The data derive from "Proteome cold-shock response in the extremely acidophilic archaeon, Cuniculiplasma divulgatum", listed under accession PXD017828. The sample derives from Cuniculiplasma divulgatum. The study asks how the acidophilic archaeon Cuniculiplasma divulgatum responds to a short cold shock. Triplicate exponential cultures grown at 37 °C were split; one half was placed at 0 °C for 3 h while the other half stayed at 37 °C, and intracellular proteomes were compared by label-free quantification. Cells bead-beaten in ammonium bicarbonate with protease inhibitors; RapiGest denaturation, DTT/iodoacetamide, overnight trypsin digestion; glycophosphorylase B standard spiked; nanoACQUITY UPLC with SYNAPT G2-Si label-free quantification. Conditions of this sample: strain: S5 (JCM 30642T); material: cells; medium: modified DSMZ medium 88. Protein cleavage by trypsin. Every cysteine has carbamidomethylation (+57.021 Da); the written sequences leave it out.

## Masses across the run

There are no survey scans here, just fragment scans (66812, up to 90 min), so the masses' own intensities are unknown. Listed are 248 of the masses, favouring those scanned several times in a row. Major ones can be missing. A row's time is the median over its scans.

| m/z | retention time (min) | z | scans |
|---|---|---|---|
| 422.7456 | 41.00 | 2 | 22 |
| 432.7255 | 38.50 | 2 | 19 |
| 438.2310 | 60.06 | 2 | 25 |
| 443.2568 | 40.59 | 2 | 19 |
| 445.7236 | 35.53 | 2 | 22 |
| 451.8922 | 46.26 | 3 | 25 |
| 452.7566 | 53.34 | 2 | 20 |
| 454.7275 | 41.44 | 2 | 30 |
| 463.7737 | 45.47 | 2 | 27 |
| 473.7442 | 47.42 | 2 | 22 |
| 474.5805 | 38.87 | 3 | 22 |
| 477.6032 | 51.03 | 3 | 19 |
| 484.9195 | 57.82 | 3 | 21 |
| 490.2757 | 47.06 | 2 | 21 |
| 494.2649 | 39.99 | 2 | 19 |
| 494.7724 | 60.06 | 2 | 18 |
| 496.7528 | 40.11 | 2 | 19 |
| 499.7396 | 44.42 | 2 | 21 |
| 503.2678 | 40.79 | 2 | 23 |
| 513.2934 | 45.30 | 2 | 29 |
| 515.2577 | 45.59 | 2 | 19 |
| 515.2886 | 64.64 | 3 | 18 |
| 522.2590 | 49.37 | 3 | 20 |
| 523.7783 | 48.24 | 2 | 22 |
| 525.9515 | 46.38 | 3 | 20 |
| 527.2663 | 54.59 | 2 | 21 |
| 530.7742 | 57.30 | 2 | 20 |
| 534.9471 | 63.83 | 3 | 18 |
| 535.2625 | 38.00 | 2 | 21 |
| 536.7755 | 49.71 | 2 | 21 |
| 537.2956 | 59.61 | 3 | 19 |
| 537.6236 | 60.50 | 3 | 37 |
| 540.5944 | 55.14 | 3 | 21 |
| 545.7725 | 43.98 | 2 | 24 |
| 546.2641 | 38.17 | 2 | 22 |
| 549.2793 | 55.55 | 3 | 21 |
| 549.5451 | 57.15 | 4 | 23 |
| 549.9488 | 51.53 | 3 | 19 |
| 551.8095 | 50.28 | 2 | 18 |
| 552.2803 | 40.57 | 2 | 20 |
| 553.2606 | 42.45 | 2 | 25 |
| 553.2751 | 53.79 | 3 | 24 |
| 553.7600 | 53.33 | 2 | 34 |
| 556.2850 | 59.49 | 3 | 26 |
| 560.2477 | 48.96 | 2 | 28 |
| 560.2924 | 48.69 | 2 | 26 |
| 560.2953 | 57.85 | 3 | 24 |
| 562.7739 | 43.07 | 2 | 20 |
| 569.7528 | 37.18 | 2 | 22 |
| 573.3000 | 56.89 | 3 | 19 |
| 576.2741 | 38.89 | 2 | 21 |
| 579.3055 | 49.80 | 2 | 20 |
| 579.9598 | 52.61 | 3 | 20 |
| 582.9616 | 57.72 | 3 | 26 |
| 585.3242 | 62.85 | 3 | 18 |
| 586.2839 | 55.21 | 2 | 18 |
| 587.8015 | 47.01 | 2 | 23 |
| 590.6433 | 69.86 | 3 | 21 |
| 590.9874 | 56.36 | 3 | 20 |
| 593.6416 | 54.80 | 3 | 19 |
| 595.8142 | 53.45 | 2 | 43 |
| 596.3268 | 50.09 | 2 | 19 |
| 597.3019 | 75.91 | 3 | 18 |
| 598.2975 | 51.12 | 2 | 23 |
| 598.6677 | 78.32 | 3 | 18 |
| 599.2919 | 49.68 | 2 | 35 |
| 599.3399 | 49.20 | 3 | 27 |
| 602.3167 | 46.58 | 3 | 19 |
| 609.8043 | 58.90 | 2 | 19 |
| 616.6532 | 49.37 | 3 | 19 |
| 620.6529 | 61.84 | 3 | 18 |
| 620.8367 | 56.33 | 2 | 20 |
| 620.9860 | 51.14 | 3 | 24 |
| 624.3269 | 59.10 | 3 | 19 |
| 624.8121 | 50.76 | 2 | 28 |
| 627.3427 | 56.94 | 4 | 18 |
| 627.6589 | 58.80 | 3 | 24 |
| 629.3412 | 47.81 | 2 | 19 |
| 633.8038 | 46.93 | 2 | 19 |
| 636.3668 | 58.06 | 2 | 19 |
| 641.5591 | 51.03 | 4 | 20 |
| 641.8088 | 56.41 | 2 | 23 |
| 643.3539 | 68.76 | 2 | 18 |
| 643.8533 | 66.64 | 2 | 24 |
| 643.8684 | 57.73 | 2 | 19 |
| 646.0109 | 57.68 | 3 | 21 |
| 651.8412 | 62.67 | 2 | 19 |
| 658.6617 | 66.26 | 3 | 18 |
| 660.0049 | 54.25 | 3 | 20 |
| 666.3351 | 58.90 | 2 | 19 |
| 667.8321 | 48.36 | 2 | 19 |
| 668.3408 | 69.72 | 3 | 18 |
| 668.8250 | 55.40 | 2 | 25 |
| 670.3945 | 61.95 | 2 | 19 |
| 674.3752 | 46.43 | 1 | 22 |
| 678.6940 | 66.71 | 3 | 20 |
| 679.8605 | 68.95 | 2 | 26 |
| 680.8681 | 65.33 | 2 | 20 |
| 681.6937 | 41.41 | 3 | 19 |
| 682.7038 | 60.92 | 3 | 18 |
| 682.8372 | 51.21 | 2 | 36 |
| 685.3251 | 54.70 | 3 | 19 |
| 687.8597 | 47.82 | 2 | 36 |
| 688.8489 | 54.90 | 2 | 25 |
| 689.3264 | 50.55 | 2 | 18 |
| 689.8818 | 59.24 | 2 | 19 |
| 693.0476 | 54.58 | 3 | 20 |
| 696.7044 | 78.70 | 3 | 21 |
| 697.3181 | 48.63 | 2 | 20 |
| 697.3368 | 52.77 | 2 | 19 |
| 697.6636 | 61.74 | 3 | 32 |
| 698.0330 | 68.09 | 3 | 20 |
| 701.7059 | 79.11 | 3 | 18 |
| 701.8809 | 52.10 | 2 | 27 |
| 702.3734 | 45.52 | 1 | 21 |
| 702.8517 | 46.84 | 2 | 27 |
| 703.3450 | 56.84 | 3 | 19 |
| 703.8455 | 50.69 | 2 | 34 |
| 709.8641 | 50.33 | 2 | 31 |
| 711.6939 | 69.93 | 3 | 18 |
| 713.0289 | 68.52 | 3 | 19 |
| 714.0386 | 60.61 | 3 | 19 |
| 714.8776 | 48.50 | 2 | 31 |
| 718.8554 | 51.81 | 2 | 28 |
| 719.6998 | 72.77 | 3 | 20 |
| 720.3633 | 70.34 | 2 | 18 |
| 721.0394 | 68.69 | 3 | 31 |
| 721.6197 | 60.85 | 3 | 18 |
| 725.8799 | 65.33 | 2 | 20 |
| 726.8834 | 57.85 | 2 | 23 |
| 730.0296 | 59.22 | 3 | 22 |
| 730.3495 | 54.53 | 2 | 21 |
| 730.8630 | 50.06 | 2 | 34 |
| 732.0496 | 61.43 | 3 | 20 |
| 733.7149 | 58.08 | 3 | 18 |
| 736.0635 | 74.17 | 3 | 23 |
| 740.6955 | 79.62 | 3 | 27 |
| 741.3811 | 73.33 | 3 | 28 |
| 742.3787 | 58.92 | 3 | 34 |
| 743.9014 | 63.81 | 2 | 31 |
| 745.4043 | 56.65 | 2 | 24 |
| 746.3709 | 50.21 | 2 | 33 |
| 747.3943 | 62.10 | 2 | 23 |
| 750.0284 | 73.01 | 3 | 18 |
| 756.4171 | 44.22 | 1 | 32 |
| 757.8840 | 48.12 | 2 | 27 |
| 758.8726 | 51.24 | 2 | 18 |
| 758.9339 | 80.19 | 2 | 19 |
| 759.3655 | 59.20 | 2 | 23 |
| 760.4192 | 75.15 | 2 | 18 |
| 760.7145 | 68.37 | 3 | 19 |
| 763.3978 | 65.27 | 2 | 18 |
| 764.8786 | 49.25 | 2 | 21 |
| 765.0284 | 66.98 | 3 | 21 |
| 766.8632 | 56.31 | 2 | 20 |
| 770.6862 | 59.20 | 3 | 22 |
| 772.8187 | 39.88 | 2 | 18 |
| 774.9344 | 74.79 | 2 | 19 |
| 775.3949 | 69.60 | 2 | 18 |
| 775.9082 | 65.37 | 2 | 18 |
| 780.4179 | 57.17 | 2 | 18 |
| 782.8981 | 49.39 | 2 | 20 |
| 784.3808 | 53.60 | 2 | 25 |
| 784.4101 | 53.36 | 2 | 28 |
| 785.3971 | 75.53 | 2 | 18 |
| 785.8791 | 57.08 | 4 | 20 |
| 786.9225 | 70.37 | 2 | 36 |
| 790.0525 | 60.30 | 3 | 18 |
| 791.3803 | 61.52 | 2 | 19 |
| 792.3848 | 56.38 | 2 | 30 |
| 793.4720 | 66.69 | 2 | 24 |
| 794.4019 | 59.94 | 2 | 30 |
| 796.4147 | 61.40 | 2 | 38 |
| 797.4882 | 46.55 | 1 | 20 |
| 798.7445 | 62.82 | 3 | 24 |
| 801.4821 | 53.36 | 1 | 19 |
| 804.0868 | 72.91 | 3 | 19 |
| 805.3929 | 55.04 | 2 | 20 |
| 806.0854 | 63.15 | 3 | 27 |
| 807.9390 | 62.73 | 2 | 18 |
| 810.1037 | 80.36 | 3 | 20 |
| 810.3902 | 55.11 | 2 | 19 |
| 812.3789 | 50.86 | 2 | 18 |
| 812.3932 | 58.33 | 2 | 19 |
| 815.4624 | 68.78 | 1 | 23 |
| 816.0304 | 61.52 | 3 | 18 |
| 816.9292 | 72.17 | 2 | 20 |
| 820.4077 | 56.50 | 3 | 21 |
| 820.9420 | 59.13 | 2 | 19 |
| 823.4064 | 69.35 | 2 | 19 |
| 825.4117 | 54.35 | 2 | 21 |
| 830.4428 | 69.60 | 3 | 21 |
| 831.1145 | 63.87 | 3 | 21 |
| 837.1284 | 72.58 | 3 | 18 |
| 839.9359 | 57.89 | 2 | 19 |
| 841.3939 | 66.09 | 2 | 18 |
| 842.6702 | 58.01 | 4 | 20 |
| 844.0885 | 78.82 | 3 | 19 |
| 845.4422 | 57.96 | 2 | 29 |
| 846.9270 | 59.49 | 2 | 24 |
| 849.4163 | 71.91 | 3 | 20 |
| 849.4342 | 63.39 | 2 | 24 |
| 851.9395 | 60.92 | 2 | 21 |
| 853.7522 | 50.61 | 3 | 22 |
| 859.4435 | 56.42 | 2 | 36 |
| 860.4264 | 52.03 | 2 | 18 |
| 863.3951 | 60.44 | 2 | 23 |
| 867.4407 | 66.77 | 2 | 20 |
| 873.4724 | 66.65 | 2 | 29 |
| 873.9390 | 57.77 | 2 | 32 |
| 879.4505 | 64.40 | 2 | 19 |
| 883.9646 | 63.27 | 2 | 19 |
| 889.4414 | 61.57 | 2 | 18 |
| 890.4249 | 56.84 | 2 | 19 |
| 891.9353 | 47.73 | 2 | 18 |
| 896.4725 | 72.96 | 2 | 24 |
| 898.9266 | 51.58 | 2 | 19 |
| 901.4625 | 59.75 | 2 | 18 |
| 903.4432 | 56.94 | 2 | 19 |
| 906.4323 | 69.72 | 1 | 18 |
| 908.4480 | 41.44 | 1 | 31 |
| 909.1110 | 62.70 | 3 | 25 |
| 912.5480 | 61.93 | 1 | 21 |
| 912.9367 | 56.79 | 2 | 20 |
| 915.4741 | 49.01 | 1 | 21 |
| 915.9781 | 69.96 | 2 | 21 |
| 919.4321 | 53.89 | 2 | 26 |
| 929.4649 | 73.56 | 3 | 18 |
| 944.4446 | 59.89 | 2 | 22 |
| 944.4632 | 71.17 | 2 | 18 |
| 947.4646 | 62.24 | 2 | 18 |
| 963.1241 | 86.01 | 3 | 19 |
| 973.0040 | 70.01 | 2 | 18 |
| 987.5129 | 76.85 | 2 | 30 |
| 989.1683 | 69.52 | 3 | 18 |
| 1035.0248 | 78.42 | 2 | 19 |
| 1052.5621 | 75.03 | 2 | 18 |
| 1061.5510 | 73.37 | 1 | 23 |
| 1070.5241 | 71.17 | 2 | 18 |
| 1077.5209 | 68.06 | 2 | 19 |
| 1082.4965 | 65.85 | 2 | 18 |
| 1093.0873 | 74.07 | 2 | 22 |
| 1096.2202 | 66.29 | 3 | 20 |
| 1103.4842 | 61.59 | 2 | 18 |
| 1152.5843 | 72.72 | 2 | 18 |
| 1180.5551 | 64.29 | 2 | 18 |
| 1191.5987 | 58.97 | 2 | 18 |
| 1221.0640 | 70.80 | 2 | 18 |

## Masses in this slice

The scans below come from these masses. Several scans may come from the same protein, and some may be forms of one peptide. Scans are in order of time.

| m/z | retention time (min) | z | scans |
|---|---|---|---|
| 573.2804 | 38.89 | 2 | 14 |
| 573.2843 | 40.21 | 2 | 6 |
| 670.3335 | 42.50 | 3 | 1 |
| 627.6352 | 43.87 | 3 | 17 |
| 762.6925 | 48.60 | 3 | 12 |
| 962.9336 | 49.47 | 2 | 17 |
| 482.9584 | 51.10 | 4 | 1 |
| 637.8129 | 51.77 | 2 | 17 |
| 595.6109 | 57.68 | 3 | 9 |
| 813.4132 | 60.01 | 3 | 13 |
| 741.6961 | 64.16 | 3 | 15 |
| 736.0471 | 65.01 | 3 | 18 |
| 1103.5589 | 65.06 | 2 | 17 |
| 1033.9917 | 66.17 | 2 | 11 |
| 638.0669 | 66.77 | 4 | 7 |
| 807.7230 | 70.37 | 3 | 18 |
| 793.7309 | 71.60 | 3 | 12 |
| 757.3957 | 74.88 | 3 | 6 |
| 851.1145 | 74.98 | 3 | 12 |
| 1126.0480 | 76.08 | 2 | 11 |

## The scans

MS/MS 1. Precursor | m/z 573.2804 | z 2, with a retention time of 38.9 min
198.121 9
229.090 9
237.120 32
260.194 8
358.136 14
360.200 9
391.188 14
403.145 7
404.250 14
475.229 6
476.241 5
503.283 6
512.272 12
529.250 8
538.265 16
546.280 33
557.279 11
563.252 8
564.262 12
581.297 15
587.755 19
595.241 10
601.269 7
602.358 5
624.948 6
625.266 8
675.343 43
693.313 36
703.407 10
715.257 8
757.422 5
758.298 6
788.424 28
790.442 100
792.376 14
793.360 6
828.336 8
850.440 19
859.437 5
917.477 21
Best match: NNEILSDANR [99%]
Source protein: Predicted ESCRT-III/Snf7 family cell division protein (CPM_1154, A0A1N5UYE3)
Fragment assignments: b2 = 229.090; b3 = 358.136; y3 = 360.200; y4 = 475.229; y6 = 675.343; y7 = 788.424; y8 = 917.477

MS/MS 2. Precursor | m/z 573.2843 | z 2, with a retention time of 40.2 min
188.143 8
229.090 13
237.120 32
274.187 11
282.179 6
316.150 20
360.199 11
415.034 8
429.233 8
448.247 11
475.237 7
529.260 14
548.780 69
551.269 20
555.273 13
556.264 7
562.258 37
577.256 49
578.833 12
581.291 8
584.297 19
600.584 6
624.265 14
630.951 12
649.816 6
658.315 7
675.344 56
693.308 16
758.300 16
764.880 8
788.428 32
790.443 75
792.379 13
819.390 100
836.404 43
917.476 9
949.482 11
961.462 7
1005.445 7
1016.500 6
The same precursor as scan 1. The peaks in common include that scan's b2, y3, y6, y7 and y8.
Best match: NNEILSDANR [99%]
Source protein: Predicted ESCRT-III/Snf7 family cell division protein (CPM_1154, A0A1N5UYE3)
Fragment assignments: b2 = 229.090; LSD internal = 316.150; y3 = 360.199; ILSD internal = 429.233; y5 = 562.258; b5 = 584.297; y6-NH3 = 658.315; y6 = 675.344; y7 = 788.428; y8 = 917.476

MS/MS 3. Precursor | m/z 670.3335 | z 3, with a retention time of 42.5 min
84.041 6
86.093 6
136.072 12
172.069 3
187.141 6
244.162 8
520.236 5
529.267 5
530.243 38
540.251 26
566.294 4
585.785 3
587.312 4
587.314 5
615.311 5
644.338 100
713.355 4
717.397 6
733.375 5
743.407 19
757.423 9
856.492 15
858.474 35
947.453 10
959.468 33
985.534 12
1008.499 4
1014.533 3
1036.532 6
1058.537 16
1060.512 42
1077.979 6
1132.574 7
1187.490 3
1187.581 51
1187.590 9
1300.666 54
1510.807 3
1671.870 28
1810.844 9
Best match: KHGDTHDQGTYVVIEGPR [60%]
Source protein: S-methyl-5'-thioadenosine phosphorylase (mtnP, A0A1N5T2Q4), if the peptide is right
Fragment assignments: b10-H2O 2+ = 530.243

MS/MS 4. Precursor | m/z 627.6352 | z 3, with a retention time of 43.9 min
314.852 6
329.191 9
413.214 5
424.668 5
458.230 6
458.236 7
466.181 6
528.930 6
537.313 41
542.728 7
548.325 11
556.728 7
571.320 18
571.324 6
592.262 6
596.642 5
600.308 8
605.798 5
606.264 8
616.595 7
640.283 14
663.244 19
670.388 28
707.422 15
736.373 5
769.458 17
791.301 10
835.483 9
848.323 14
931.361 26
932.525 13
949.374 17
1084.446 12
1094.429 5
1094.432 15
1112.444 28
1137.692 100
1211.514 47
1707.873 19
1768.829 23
Best match: HGDTHDQGTYVVIEGPR [99%]
Source protein: S-methyl-5'-thioadenosine phosphorylase (mtnP, A0A1N5T2Q4)
Fragment assignments: y3 = 329.191; b8 2+ = 424.668; y4 = 458.236; b9-H2O 2+ = 466.181; b10 2+ = 556.728; y5 = 571.320; b11 2+ = 606.264; b6 = 663.244; y6 = 670.388; y7 = 769.458; b7 = 791.301; b8 = 848.323; b9-H2O = 931.361; y8 = 932.525; b9 = 949.374; a10 = 1084.446; b10-H2O = 1094.429; b10 = 1112.444; b11 = 1211.514

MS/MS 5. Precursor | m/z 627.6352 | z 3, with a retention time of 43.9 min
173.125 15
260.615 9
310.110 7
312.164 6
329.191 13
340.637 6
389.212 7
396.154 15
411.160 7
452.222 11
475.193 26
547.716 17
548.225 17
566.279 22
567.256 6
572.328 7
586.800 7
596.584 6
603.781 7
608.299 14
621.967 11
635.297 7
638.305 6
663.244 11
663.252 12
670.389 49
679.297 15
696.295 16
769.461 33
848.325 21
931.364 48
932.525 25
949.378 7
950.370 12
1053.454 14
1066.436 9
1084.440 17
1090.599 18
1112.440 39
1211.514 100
Same precursor as scan 4 and at about the same time. Recurring here: scan 4's b8, b9, b10, b11, y3, y6, y7 and y8.
Best match: HGDTHDQGTYVVIEGPR [99%]
Source protein: S-methyl-5'-thioadenosine phosphorylase (mtnP, A0A1N5T2Q4)
Fragment assignments: b3 = 310.110; y3-NH3 = 312.164; y3 = 329.191; b7 2+ = 396.154; b4 = 411.160; b9 2+ = 475.193; b10-H2O 2+ = 547.716; b5 = 548.225; prec-NH3 3+ = 621.967; b6 = 663.252; y6 = 670.389; y7 = 769.461; b8 = 848.325; b9-H2O = 931.364; y8 = 932.525; b9 = 949.378; a10 = 1084.440; y10 = 1090.599; b10 = 1112.440; b11 = 1211.514

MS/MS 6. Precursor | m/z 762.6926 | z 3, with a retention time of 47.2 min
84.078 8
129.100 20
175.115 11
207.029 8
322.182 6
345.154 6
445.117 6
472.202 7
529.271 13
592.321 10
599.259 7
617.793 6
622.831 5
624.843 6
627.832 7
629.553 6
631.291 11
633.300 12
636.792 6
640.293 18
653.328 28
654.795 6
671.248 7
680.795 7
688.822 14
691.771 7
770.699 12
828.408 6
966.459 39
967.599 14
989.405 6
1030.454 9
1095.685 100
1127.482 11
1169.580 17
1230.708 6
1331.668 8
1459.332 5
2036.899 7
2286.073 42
Best match: IIADFLKIHSEQRTCECK with a potassium ion in place of a proton (+37.956 Da) (unlocalised) [40%]
Source protein: S-methyl-5'-thioadenosine phosphorylase (mtnP, A0A1N5T2Q4), if the peptide is right
Fragment assignments: y9 2+ = 599.259; b11 2+ = 653.328; y16 2+ = 1030.454; prec = 2286.073

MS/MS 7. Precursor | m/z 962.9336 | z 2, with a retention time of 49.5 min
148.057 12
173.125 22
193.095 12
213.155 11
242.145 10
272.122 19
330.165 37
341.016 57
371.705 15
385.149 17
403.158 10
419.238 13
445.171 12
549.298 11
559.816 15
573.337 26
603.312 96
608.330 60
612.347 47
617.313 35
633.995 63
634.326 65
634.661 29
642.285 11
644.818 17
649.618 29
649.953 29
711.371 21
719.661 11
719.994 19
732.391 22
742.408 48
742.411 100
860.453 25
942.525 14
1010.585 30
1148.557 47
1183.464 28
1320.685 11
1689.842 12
Best match: GCEEESYQTVPAELANK [60%]
Source protein: Uncharacterized protein (CSP5_0272, A0A1N5SLD7), if the peptide is right
Fragment assignments: y11-H2O 2+ = 608.330; y7 = 742.411; y9 = 942.525; b10 = 1183.464; y12 = 1320.685

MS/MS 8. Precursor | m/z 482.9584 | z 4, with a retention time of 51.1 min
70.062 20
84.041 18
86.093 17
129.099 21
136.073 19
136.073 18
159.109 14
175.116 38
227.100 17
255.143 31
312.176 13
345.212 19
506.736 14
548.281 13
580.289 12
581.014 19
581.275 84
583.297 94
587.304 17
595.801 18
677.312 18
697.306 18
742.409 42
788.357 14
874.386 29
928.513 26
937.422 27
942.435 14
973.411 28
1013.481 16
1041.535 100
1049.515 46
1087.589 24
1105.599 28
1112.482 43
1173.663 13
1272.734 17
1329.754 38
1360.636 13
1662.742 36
Best match: not identified

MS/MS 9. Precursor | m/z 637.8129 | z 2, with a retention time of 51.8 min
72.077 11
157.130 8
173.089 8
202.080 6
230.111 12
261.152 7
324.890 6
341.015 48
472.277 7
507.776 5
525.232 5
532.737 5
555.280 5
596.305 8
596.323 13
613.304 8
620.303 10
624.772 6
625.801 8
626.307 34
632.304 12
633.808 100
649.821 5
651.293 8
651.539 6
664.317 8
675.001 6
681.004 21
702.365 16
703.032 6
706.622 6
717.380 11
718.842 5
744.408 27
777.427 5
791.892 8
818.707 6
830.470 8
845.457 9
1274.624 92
Best match: SNNEIDDLINK [90%]
Source protein: Predicted ESCRT-III/Snf7 family cell division protein (CPM_1154, A0A1N5UYE3)
Fragment assignments: b2 = 202.080; y2 = 261.152; y6 = 717.380; y7 = 830.470; prec = 1274.624

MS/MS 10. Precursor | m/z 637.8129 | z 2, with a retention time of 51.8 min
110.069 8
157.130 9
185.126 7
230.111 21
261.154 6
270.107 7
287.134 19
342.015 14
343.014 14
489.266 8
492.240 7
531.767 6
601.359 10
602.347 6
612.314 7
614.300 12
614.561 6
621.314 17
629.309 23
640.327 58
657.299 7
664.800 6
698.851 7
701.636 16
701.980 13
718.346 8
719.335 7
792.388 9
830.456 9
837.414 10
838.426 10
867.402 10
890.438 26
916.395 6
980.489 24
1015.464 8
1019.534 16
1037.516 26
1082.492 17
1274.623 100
Best match: SNNEIDDLINK [90%]
Source protein: Predicted ESCRT-III/Snf7 family cell division protein (CPM_1154, A0A1N5UYE3)
Fragment assignments: y2 = 261.154; y5 = 602.347; prec-NH3 2+ = 629.309; y7 = 830.456; prec = 1274.623

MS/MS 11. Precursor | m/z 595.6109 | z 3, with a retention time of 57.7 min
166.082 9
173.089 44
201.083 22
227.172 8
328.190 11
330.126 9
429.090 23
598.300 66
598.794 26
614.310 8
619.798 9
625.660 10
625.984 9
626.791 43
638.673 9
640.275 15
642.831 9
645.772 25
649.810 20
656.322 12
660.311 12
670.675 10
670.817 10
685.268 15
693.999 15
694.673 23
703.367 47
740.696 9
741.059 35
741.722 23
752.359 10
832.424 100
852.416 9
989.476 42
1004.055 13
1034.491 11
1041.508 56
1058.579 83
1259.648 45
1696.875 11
Best match: unknown

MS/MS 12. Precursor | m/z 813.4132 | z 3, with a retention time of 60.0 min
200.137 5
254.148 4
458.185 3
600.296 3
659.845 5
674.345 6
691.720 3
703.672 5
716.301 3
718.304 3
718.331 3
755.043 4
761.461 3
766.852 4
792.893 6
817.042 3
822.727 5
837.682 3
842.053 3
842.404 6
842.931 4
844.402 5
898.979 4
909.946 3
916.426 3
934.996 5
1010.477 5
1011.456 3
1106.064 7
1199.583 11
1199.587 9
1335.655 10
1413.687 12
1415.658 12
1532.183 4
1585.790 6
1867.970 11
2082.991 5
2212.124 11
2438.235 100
Best match: NIDDIALVGGGTIPDEDKPELEK [90%]
Source protein: Isobutyryl-CoA mutase subunit B (CPM_0921, A0A1N5UFU0)
Fragment assignments: a2 = 200.137; b4 = 458.185; y10 2+ = 600.296; y15 2+ = 792.893; y17 2+ = 898.979; y21 2+ = 1106.064; y10 = 1199.583; y12 = 1413.687; y18 = 1867.970; prec = 2438.235

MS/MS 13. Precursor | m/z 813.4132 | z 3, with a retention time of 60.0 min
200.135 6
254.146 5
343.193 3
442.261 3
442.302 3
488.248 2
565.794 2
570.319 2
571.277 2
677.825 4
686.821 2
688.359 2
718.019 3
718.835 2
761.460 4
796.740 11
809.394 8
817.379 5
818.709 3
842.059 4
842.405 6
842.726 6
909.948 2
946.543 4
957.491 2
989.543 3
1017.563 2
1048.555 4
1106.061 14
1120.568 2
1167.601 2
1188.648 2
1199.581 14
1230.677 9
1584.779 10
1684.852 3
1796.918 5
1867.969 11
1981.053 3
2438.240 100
Same precursor as scan 12 and at about the same time. Shared peaks include scan 12's y10, y18 and y21 2+.
Best match: NIDDIALVGGGTIPDEDKPELEK [90%]
Source protein: Isobutyryl-CoA mutase subunit B (CPM_0921, A0A1N5UFU0)
Fragment assignments: b5 = 571.277; y20 2+ = 1048.555; y21 2+ = 1106.061; y10 = 1199.581; y15 = 1584.779; y17 = 1796.918; y18 = 1867.969; y19 = 1981.053; prec = 2438.240

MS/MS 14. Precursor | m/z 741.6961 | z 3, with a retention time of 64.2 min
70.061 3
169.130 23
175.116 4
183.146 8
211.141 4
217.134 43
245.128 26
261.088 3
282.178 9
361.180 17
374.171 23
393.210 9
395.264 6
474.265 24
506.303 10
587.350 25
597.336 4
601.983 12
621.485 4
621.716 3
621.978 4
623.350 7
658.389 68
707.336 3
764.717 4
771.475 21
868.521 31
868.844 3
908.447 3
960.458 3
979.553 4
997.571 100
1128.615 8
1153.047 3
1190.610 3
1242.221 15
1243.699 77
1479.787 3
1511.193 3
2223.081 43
Best match: RLEDQFGNINQSLDEFAAR [60%]
Source protein: Predicted ESCRT-III/Snf7 family cell division protein (CPM_1154, A0A1N5UYE3), if the peptide is right
Fragment assignments: y1 = 175.116; y8 = 908.447; b8 = 960.458; prec = 2223.081

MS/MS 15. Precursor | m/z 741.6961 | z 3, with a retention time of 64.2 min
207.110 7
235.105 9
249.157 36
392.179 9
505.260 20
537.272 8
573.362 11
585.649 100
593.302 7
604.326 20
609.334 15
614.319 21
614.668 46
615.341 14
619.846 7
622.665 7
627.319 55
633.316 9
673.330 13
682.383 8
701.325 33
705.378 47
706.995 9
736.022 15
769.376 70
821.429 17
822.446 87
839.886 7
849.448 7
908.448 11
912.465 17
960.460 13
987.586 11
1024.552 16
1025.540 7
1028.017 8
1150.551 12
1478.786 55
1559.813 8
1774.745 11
Best match: RLEDQFGNINQSLDEFAAR [90%]
Source protein: Predicted ESCRT-III/Snf7 family cell division protein (CPM_1154, A0A1N5UYE3)
Fragment assignments: b9 2+ = 537.272; y5 = 593.302; prec-NH3 3+ = 736.022; y7 = 821.429; y8 = 908.448; b8 = 960.460; y10 = 1150.551

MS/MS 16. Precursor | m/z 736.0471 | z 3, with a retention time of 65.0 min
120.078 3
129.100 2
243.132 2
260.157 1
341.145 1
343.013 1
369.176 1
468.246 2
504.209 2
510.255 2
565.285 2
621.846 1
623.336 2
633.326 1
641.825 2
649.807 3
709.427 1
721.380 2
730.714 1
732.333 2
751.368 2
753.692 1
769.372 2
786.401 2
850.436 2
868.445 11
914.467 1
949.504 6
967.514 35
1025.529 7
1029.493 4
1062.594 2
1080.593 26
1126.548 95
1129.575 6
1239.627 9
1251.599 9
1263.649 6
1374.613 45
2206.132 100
Best match: EELKPGDVVIPDQYIDFTK [99%]
Source protein: S-methyl-5'-thioadenosine phosphorylase (mtnP, A0A1N5T2Q4)
Fragment assignments: EL internal = 243.132; PDQ internal = 341.145; PGDV internal = 369.176; PGDVV internal = 468.246; PDQY internal = 504.209; y4 = 510.255; y5 = 623.336; b7-H2O = 751.368; b7 = 769.372; y6 = 786.401; b8-H2O = 850.436; b8 = 868.445; y7 = 914.467; b9-H2O = 949.504; b9 = 967.514; y8 = 1029.493; b10-H2O = 1062.594; b10 = 1080.593; y9 = 1126.548; y10 = 1239.627; prec = 2206.132

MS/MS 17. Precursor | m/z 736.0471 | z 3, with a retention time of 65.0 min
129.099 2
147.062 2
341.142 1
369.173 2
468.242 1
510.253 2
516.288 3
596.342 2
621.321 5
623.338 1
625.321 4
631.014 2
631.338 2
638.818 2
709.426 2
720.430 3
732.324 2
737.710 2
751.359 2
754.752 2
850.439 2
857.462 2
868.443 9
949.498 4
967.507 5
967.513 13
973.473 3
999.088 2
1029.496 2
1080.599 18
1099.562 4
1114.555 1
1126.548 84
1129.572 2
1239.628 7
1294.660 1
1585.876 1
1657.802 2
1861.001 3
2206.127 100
The same precursor as scan 16 and at about the same time. Recurring here: scan 16's b8, b9, b10, y4, y5, y8, y9 and y10.
Best match: EELKPGDVVIPDQYIDFTK [90%]
Source protein: S-methyl-5'-thioadenosine phosphorylase (mtnP, A0A1N5T2Q4)
Fragment assignments: y4 = 510.253; y5 = 623.338; PDQYID internal = 732.324; b7-H2O = 751.359; b8-H2O = 850.439; b8 = 868.443; b9-H2O = 949.498; b9 = 967.507; y8 = 1029.496; b10 = 1080.599; y9 = 1126.548; y10 = 1239.628; prec = 2206.127

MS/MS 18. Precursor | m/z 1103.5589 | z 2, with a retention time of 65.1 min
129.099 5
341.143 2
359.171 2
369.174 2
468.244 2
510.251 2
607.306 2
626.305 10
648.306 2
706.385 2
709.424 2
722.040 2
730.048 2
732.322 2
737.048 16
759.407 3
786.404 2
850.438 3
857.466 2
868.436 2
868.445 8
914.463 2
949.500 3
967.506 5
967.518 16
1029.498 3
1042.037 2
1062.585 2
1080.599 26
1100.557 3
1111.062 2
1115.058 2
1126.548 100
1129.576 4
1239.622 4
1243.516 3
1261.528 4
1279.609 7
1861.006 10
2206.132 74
Same neutral mass as scan 16, at another charge and at about the same time. The peaks in common include scan 16's b9, b10, y4, y6, y7, y8, y9 and y10.
Best match: EELKPGDVVIPDQYIDFTK [90%]
Source protein: S-methyl-5'-thioadenosine phosphorylase (mtnP, A0A1N5T2Q4)
Fragment assignments: PDQ internal = 341.143; PGDVV internal = 468.244; y4 = 510.251; PDQYID internal = 732.322; y6 = 786.404; b8-H2O = 850.438; b8 = 868.445; y7 = 914.463; b9-H2O = 949.500; b9 = 967.506; y8 = 1029.498; b10-H2O = 1062.585; b10 = 1080.599; y9 = 1126.548; y10 = 1239.622; prec = 2206.132

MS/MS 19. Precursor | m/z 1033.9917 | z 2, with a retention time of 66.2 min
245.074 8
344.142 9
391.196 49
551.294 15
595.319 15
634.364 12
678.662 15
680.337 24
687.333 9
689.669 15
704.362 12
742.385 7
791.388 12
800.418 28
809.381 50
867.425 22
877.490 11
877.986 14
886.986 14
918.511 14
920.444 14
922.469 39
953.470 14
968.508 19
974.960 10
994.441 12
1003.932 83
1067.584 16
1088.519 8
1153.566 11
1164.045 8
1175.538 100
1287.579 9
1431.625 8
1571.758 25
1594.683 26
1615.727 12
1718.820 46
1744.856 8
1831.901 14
Best match: LEDQFGNINQSLDEFAAR [55%]
Source protein: Predicted ESCRT-III/Snf7 family cell division protein (CPM_1154, A0A1N5UYE3), if the peptide is right
Fragment assignments: y12-H2O 2+ = 680.337; y14 2+ = 791.388

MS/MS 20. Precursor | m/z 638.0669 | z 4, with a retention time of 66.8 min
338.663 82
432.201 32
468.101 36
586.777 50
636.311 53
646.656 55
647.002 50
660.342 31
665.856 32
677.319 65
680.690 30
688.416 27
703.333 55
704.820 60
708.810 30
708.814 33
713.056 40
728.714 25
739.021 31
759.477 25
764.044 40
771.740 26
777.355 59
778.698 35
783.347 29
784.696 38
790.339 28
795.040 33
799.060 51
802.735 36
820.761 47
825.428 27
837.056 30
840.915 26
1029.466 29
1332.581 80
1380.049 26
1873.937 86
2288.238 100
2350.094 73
Best match: KLTFYDGPEVIHISSADPFCPR [60%]
Source protein: S-methyl-5'-thioadenosine phosphorylase (mtnP, A0A1N5T2Q4), if the peptide is right
Fragment assignments: y5 2+ = 338.663; y3 = 432.201; b7 = 825.428; b17 = 1873.937

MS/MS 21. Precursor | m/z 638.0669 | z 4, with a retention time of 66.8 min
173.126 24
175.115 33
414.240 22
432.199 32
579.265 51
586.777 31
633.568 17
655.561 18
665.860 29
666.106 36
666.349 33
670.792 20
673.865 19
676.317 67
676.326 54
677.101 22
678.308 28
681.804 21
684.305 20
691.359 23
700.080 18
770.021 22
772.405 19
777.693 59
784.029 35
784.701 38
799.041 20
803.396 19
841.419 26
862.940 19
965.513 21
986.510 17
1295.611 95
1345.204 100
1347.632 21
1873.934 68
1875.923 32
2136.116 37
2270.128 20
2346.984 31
Best match: KLTFYDGPEVIHISSADPFCPR [60%]
Source protein: S-methyl-5'-thioadenosine phosphorylase (mtnP, A0A1N5T2Q4), if the peptide is right
Fragment assignments: y3 = 432.199; y4 = 579.265; prec-H2O 4+ = 633.568; y5 = 676.326; y20 3+ = 770.021; y15 2+ = 862.940; b17 = 1873.934

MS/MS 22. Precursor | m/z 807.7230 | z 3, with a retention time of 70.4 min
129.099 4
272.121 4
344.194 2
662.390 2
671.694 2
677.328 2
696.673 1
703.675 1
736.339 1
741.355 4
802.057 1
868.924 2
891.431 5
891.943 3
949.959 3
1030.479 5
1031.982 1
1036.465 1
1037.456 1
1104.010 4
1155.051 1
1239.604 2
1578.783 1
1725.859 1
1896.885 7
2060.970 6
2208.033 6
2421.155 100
Best match: LTFYDGPEVIHISSADPFCPR [90%]
Source protein: S-methyl-5'-thioadenosine phosphorylase (mtnP, A0A1N5T2Q4)
Fragment assignments: b3-H2O = 344.194; y19 3+ = 736.339; y13-NH3 2+ = 741.355; y16 2+ = 891.431; y18 2+ = 1030.479; y19 2+ = 1104.010; y17 = 1896.885; prec = 2421.155

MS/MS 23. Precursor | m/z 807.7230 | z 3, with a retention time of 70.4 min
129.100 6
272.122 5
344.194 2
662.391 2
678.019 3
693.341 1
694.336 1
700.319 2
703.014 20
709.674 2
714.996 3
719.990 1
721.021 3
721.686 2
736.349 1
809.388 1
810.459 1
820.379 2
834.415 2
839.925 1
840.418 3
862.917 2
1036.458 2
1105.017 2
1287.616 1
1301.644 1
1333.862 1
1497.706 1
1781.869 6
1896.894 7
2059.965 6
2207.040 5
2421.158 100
Best match: LTFYDGPEVIHISSADPFCPR [90%]
Source protein: S-methyl-5'-thioadenosine phosphorylase (mtnP, A0A1N5T2Q4)
Fragment assignments: b3-H2O = 344.194; y19 3+ = 736.349; y15 2+ = 862.917; y9 = 1036.458; y16 = 1781.869; y17 = 1896.894; y18 = 2059.965; y19 = 2207.040; prec = 2421.158

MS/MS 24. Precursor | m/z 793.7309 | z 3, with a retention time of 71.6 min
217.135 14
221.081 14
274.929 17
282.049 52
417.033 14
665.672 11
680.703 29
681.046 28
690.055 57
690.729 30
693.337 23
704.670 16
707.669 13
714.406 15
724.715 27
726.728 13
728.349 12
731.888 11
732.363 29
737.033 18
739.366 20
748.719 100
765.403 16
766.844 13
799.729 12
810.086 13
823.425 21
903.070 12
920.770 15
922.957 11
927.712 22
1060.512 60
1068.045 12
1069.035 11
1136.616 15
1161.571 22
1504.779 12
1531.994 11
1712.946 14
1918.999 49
Best match: MIDTPFGIPSAEIEIGDFNGKK [60%]
Source protein: S-methyl-5'-thioadenosine phosphorylase (mtnP, A0A1N5T2Q4), if the peptide is right
Fragment assignments: a2 = 217.135; y7 = 765.403; y20 2+ = 1068.045; y14 = 1504.779; y18 = 1918.999

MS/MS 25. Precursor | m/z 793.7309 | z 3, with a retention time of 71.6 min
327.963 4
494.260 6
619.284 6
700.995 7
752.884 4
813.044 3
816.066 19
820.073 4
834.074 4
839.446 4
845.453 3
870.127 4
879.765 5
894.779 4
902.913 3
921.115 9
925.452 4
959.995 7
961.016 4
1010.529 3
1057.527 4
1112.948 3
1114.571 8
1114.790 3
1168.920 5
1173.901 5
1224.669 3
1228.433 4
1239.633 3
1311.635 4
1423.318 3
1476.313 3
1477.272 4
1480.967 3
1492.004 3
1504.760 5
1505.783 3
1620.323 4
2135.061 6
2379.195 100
Best match: MIDTPFGIPSAEIEIGDFNGKK [60%]
Source protein: S-methyl-5'-thioadenosine phosphorylase (mtnP, A0A1N5T2Q4), if the peptide is right
Fragment assignments: y14 2+ = 752.884; y18 2+ = 959.995; y19 2+ = 1010.529; y14 = 1504.760; y20 = 2135.061; prec = 2379.195

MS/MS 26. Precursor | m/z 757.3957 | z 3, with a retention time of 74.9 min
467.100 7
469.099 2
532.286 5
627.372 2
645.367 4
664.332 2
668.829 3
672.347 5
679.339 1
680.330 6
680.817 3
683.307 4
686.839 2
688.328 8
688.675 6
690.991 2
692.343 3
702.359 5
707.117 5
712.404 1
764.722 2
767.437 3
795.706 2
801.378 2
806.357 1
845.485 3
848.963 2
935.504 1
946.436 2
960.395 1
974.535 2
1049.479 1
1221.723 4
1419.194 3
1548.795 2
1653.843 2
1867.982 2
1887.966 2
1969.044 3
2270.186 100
Best match: MGITGNYGPGTPLSVIIDHVTK [90%]
Source protein: Isobutyryl-CoA mutase subunit B (CPM_0921, A0A1N5UFU0)
Fragment assignments: y6 = 712.404; y15 2+ = 767.437; y16 2+ = 848.963; b11 = 1049.479; y11 = 1221.723; b17-H2O = 1653.843; y18 = 1867.982; y19 = 1969.044; prec = 2270.186

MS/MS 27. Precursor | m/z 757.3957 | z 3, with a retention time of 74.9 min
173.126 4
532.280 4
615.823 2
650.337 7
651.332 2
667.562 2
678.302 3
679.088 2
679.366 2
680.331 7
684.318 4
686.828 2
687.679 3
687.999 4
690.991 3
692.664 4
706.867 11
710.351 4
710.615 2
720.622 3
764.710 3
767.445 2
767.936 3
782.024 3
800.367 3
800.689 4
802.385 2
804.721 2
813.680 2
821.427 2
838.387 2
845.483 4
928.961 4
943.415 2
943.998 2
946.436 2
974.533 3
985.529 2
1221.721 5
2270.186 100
Best match: MGITGNYGPGTPLSVIIDHVTK [60%]
Source protein: Isobutyryl-CoA mutase subunit B (CPM_0921, A0A1N5UFU0), if the peptide is right
Fragment assignments: y15 2+ = 767.445; y11 = 1221.721; prec = 2270.186

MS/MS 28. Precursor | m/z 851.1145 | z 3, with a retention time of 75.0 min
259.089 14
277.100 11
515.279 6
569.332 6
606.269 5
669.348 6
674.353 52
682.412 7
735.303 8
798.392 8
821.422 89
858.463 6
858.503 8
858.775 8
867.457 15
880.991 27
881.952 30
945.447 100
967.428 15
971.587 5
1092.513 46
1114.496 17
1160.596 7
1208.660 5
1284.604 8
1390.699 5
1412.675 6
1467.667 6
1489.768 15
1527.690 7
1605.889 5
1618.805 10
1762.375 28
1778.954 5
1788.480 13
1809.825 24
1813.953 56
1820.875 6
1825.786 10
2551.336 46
Best match: ANIWALHSIGCDEILGINAVGSLK [60%]
Source protein: S-methyl-5'-thioadenosine phosphorylase (mtnP, A0A1N5T2Q4), if the peptide is right
Fragment assignments: y16-NH3 2+ = 821.422; y9 = 858.503; y10 = 971.587; b13 = 1467.667; prec = 2551.336

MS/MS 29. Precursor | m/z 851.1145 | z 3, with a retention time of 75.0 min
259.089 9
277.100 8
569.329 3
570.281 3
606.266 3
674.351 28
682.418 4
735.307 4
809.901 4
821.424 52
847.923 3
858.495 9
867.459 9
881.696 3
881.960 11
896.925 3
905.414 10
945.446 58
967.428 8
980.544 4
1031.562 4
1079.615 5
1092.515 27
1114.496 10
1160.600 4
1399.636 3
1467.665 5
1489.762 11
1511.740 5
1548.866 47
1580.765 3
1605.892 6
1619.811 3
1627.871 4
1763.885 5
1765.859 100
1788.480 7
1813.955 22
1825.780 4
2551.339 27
Best match: ANIWALHSIGCDEILGINAVGSLK [60%]
Source protein: S-methyl-5'-thioadenosine phosphorylase (mtnP, A0A1N5T2Q4), if the peptide is right
Fragment assignments: y16-NH3 2+ = 821.424; y9 = 858.495; b13 = 1467.665; b14 = 1580.765; prec = 2551.339

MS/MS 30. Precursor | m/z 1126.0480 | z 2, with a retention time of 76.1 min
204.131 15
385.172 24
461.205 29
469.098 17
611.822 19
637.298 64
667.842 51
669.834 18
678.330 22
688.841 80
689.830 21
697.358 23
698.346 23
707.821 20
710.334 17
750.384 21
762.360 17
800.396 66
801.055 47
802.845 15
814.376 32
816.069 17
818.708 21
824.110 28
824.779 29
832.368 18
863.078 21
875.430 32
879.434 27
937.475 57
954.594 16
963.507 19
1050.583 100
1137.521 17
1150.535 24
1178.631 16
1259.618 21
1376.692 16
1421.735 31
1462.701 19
Best match: MIDTPFGIPSAEIEIGDFNGK [90%]
Source protein: S-methyl-5'-thioadenosine phosphorylase (mtnP, A0A1N5T2Q4)
Fragment assignments: y2 = 204.131; PSAE internal = 385.172; b4 = 461.205; y6 = 637.298; y13 2+ = 688.841; y7 = 750.384; b7 = 762.360; b8 = 875.430; y8 = 879.434; y18-H2O 2+ = 937.475; b12 = 1259.618; y13 = 1376.692

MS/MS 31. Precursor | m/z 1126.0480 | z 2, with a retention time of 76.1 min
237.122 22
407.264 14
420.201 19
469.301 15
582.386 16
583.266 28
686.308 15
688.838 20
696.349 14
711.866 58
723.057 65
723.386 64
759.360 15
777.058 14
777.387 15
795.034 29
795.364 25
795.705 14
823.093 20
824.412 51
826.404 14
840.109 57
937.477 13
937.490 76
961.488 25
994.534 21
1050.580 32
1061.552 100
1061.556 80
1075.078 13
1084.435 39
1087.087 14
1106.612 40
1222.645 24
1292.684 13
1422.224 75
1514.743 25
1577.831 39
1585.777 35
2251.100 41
Best match: MIDTPFGIPSAEIEIGDFNGK [60%]
Source protein: S-methyl-5'-thioadenosine phosphorylase (mtnP, A0A1N5T2Q4), if the peptide is right
Fragment assignments: y13 2+ = 688.838; y18-H2O 2+ = 937.477; prec = 2251.100

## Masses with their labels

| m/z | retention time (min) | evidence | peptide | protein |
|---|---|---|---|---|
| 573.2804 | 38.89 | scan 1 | NNEILSDANR | Predicted ESCRT-III/Snf7 family cell division protein (A0A1N5UYE3) |
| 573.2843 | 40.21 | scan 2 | NNEILSDANR | Predicted ESCRT-III/Snf7 family cell division protein (A0A1N5UYE3) |
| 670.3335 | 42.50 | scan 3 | KHGDTHDQGTYVVIEGPR (uncertain) | mtnP, if the peptide is right |
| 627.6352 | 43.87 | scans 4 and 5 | HGDTHDQGTYVVIEGPR | mtnP |
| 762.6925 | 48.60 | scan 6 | IIADFLKIHSEQRTCECK plus a potassium ion in place of a proton (+37.956 Da), site not determined (only a guess) | mtnP, if the peptide is right |
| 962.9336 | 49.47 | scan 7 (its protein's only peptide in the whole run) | GCEEESYQTVPAELANK (uncertain) | Uncharacterized protein (A0A1N5SLD7), if the peptide is right (rests on one peptide) |
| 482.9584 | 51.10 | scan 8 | no label | - |
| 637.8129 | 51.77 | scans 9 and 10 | SNNEIDDLINK | Predicted ESCRT-III/Snf7 family cell division protein (A0A1N5UYE3) |
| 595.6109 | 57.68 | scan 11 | no label | - |
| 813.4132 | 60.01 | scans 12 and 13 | NIDDIALVGGGTIPDEDKPELEK | Isobutyryl-CoA mutase subunit B (A0A1N5UFU0) |
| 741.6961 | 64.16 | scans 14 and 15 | RLEDQFGNINQSLDEFAAR | Predicted ESCRT-III/Snf7 family cell division protein (A0A1N5UYE3) |
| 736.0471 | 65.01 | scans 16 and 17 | EELKPGDVVIPDQYIDFTK | mtnP |
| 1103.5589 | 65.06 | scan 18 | EELKPGDVVIPDQYIDFTK | mtnP |
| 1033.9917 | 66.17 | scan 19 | LEDQFGNINQSLDEFAAR (uncertain) | Predicted ESCRT-III/Snf7 family cell division protein (A0A1N5UYE3), if the peptide is right |
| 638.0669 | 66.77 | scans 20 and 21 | KLTFYDGPEVIHISSADPFCPR (uncertain) | mtnP, if the peptide is right |
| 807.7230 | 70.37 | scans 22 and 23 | LTFYDGPEVIHISSADPFCPR | mtnP |
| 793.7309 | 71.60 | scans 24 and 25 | MIDTPFGIPSAEIEIGDFNGKK (uncertain) | mtnP, if the peptide is right |
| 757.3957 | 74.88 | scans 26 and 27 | MGITGNYGPGTPLSVIIDHVTK | Isobutyryl-CoA mutase subunit B (A0A1N5UFU0) |
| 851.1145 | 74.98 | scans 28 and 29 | ANIWALHSIGCDEILGINAVGSLK (uncertain) | mtnP, if the peptide is right |
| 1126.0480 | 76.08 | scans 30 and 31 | MIDTPFGIPSAEIEIGDFNGK | mtnP |

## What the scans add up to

- Scans 1, 2, 9, 10 and 15: 3 peptides of Predicted ESCRT-III/Snf7 family cell division protein (CPM_1154, A0A1N5UYE3). These scans cover residues 97-106, 138-156 and 180-190 of its 198 residues. Scans 14 and 19 may belong here too.
- Scans 4, 5, 16, 17, 18, 22, 23 and 30: 4 peptides of S-methyl-5'-thioadenosine phosphorylase (mtnP, A0A1N5T2Q4). These scans cover residues 21-41, 88-106, 110-130 and 142-158 of its 254 residues. Scans 3, 6, 20, 21, 24, 25, 28, 29 and 31 may belong here too.
- Scans 12, 13 and 26: 2 peptides of Isobutyryl-CoA mutase subunit B (CPM_0921, A0A1N5UFU0). These scans cover residues 93-137 of its 148 residues. Scan 27 may belong here too.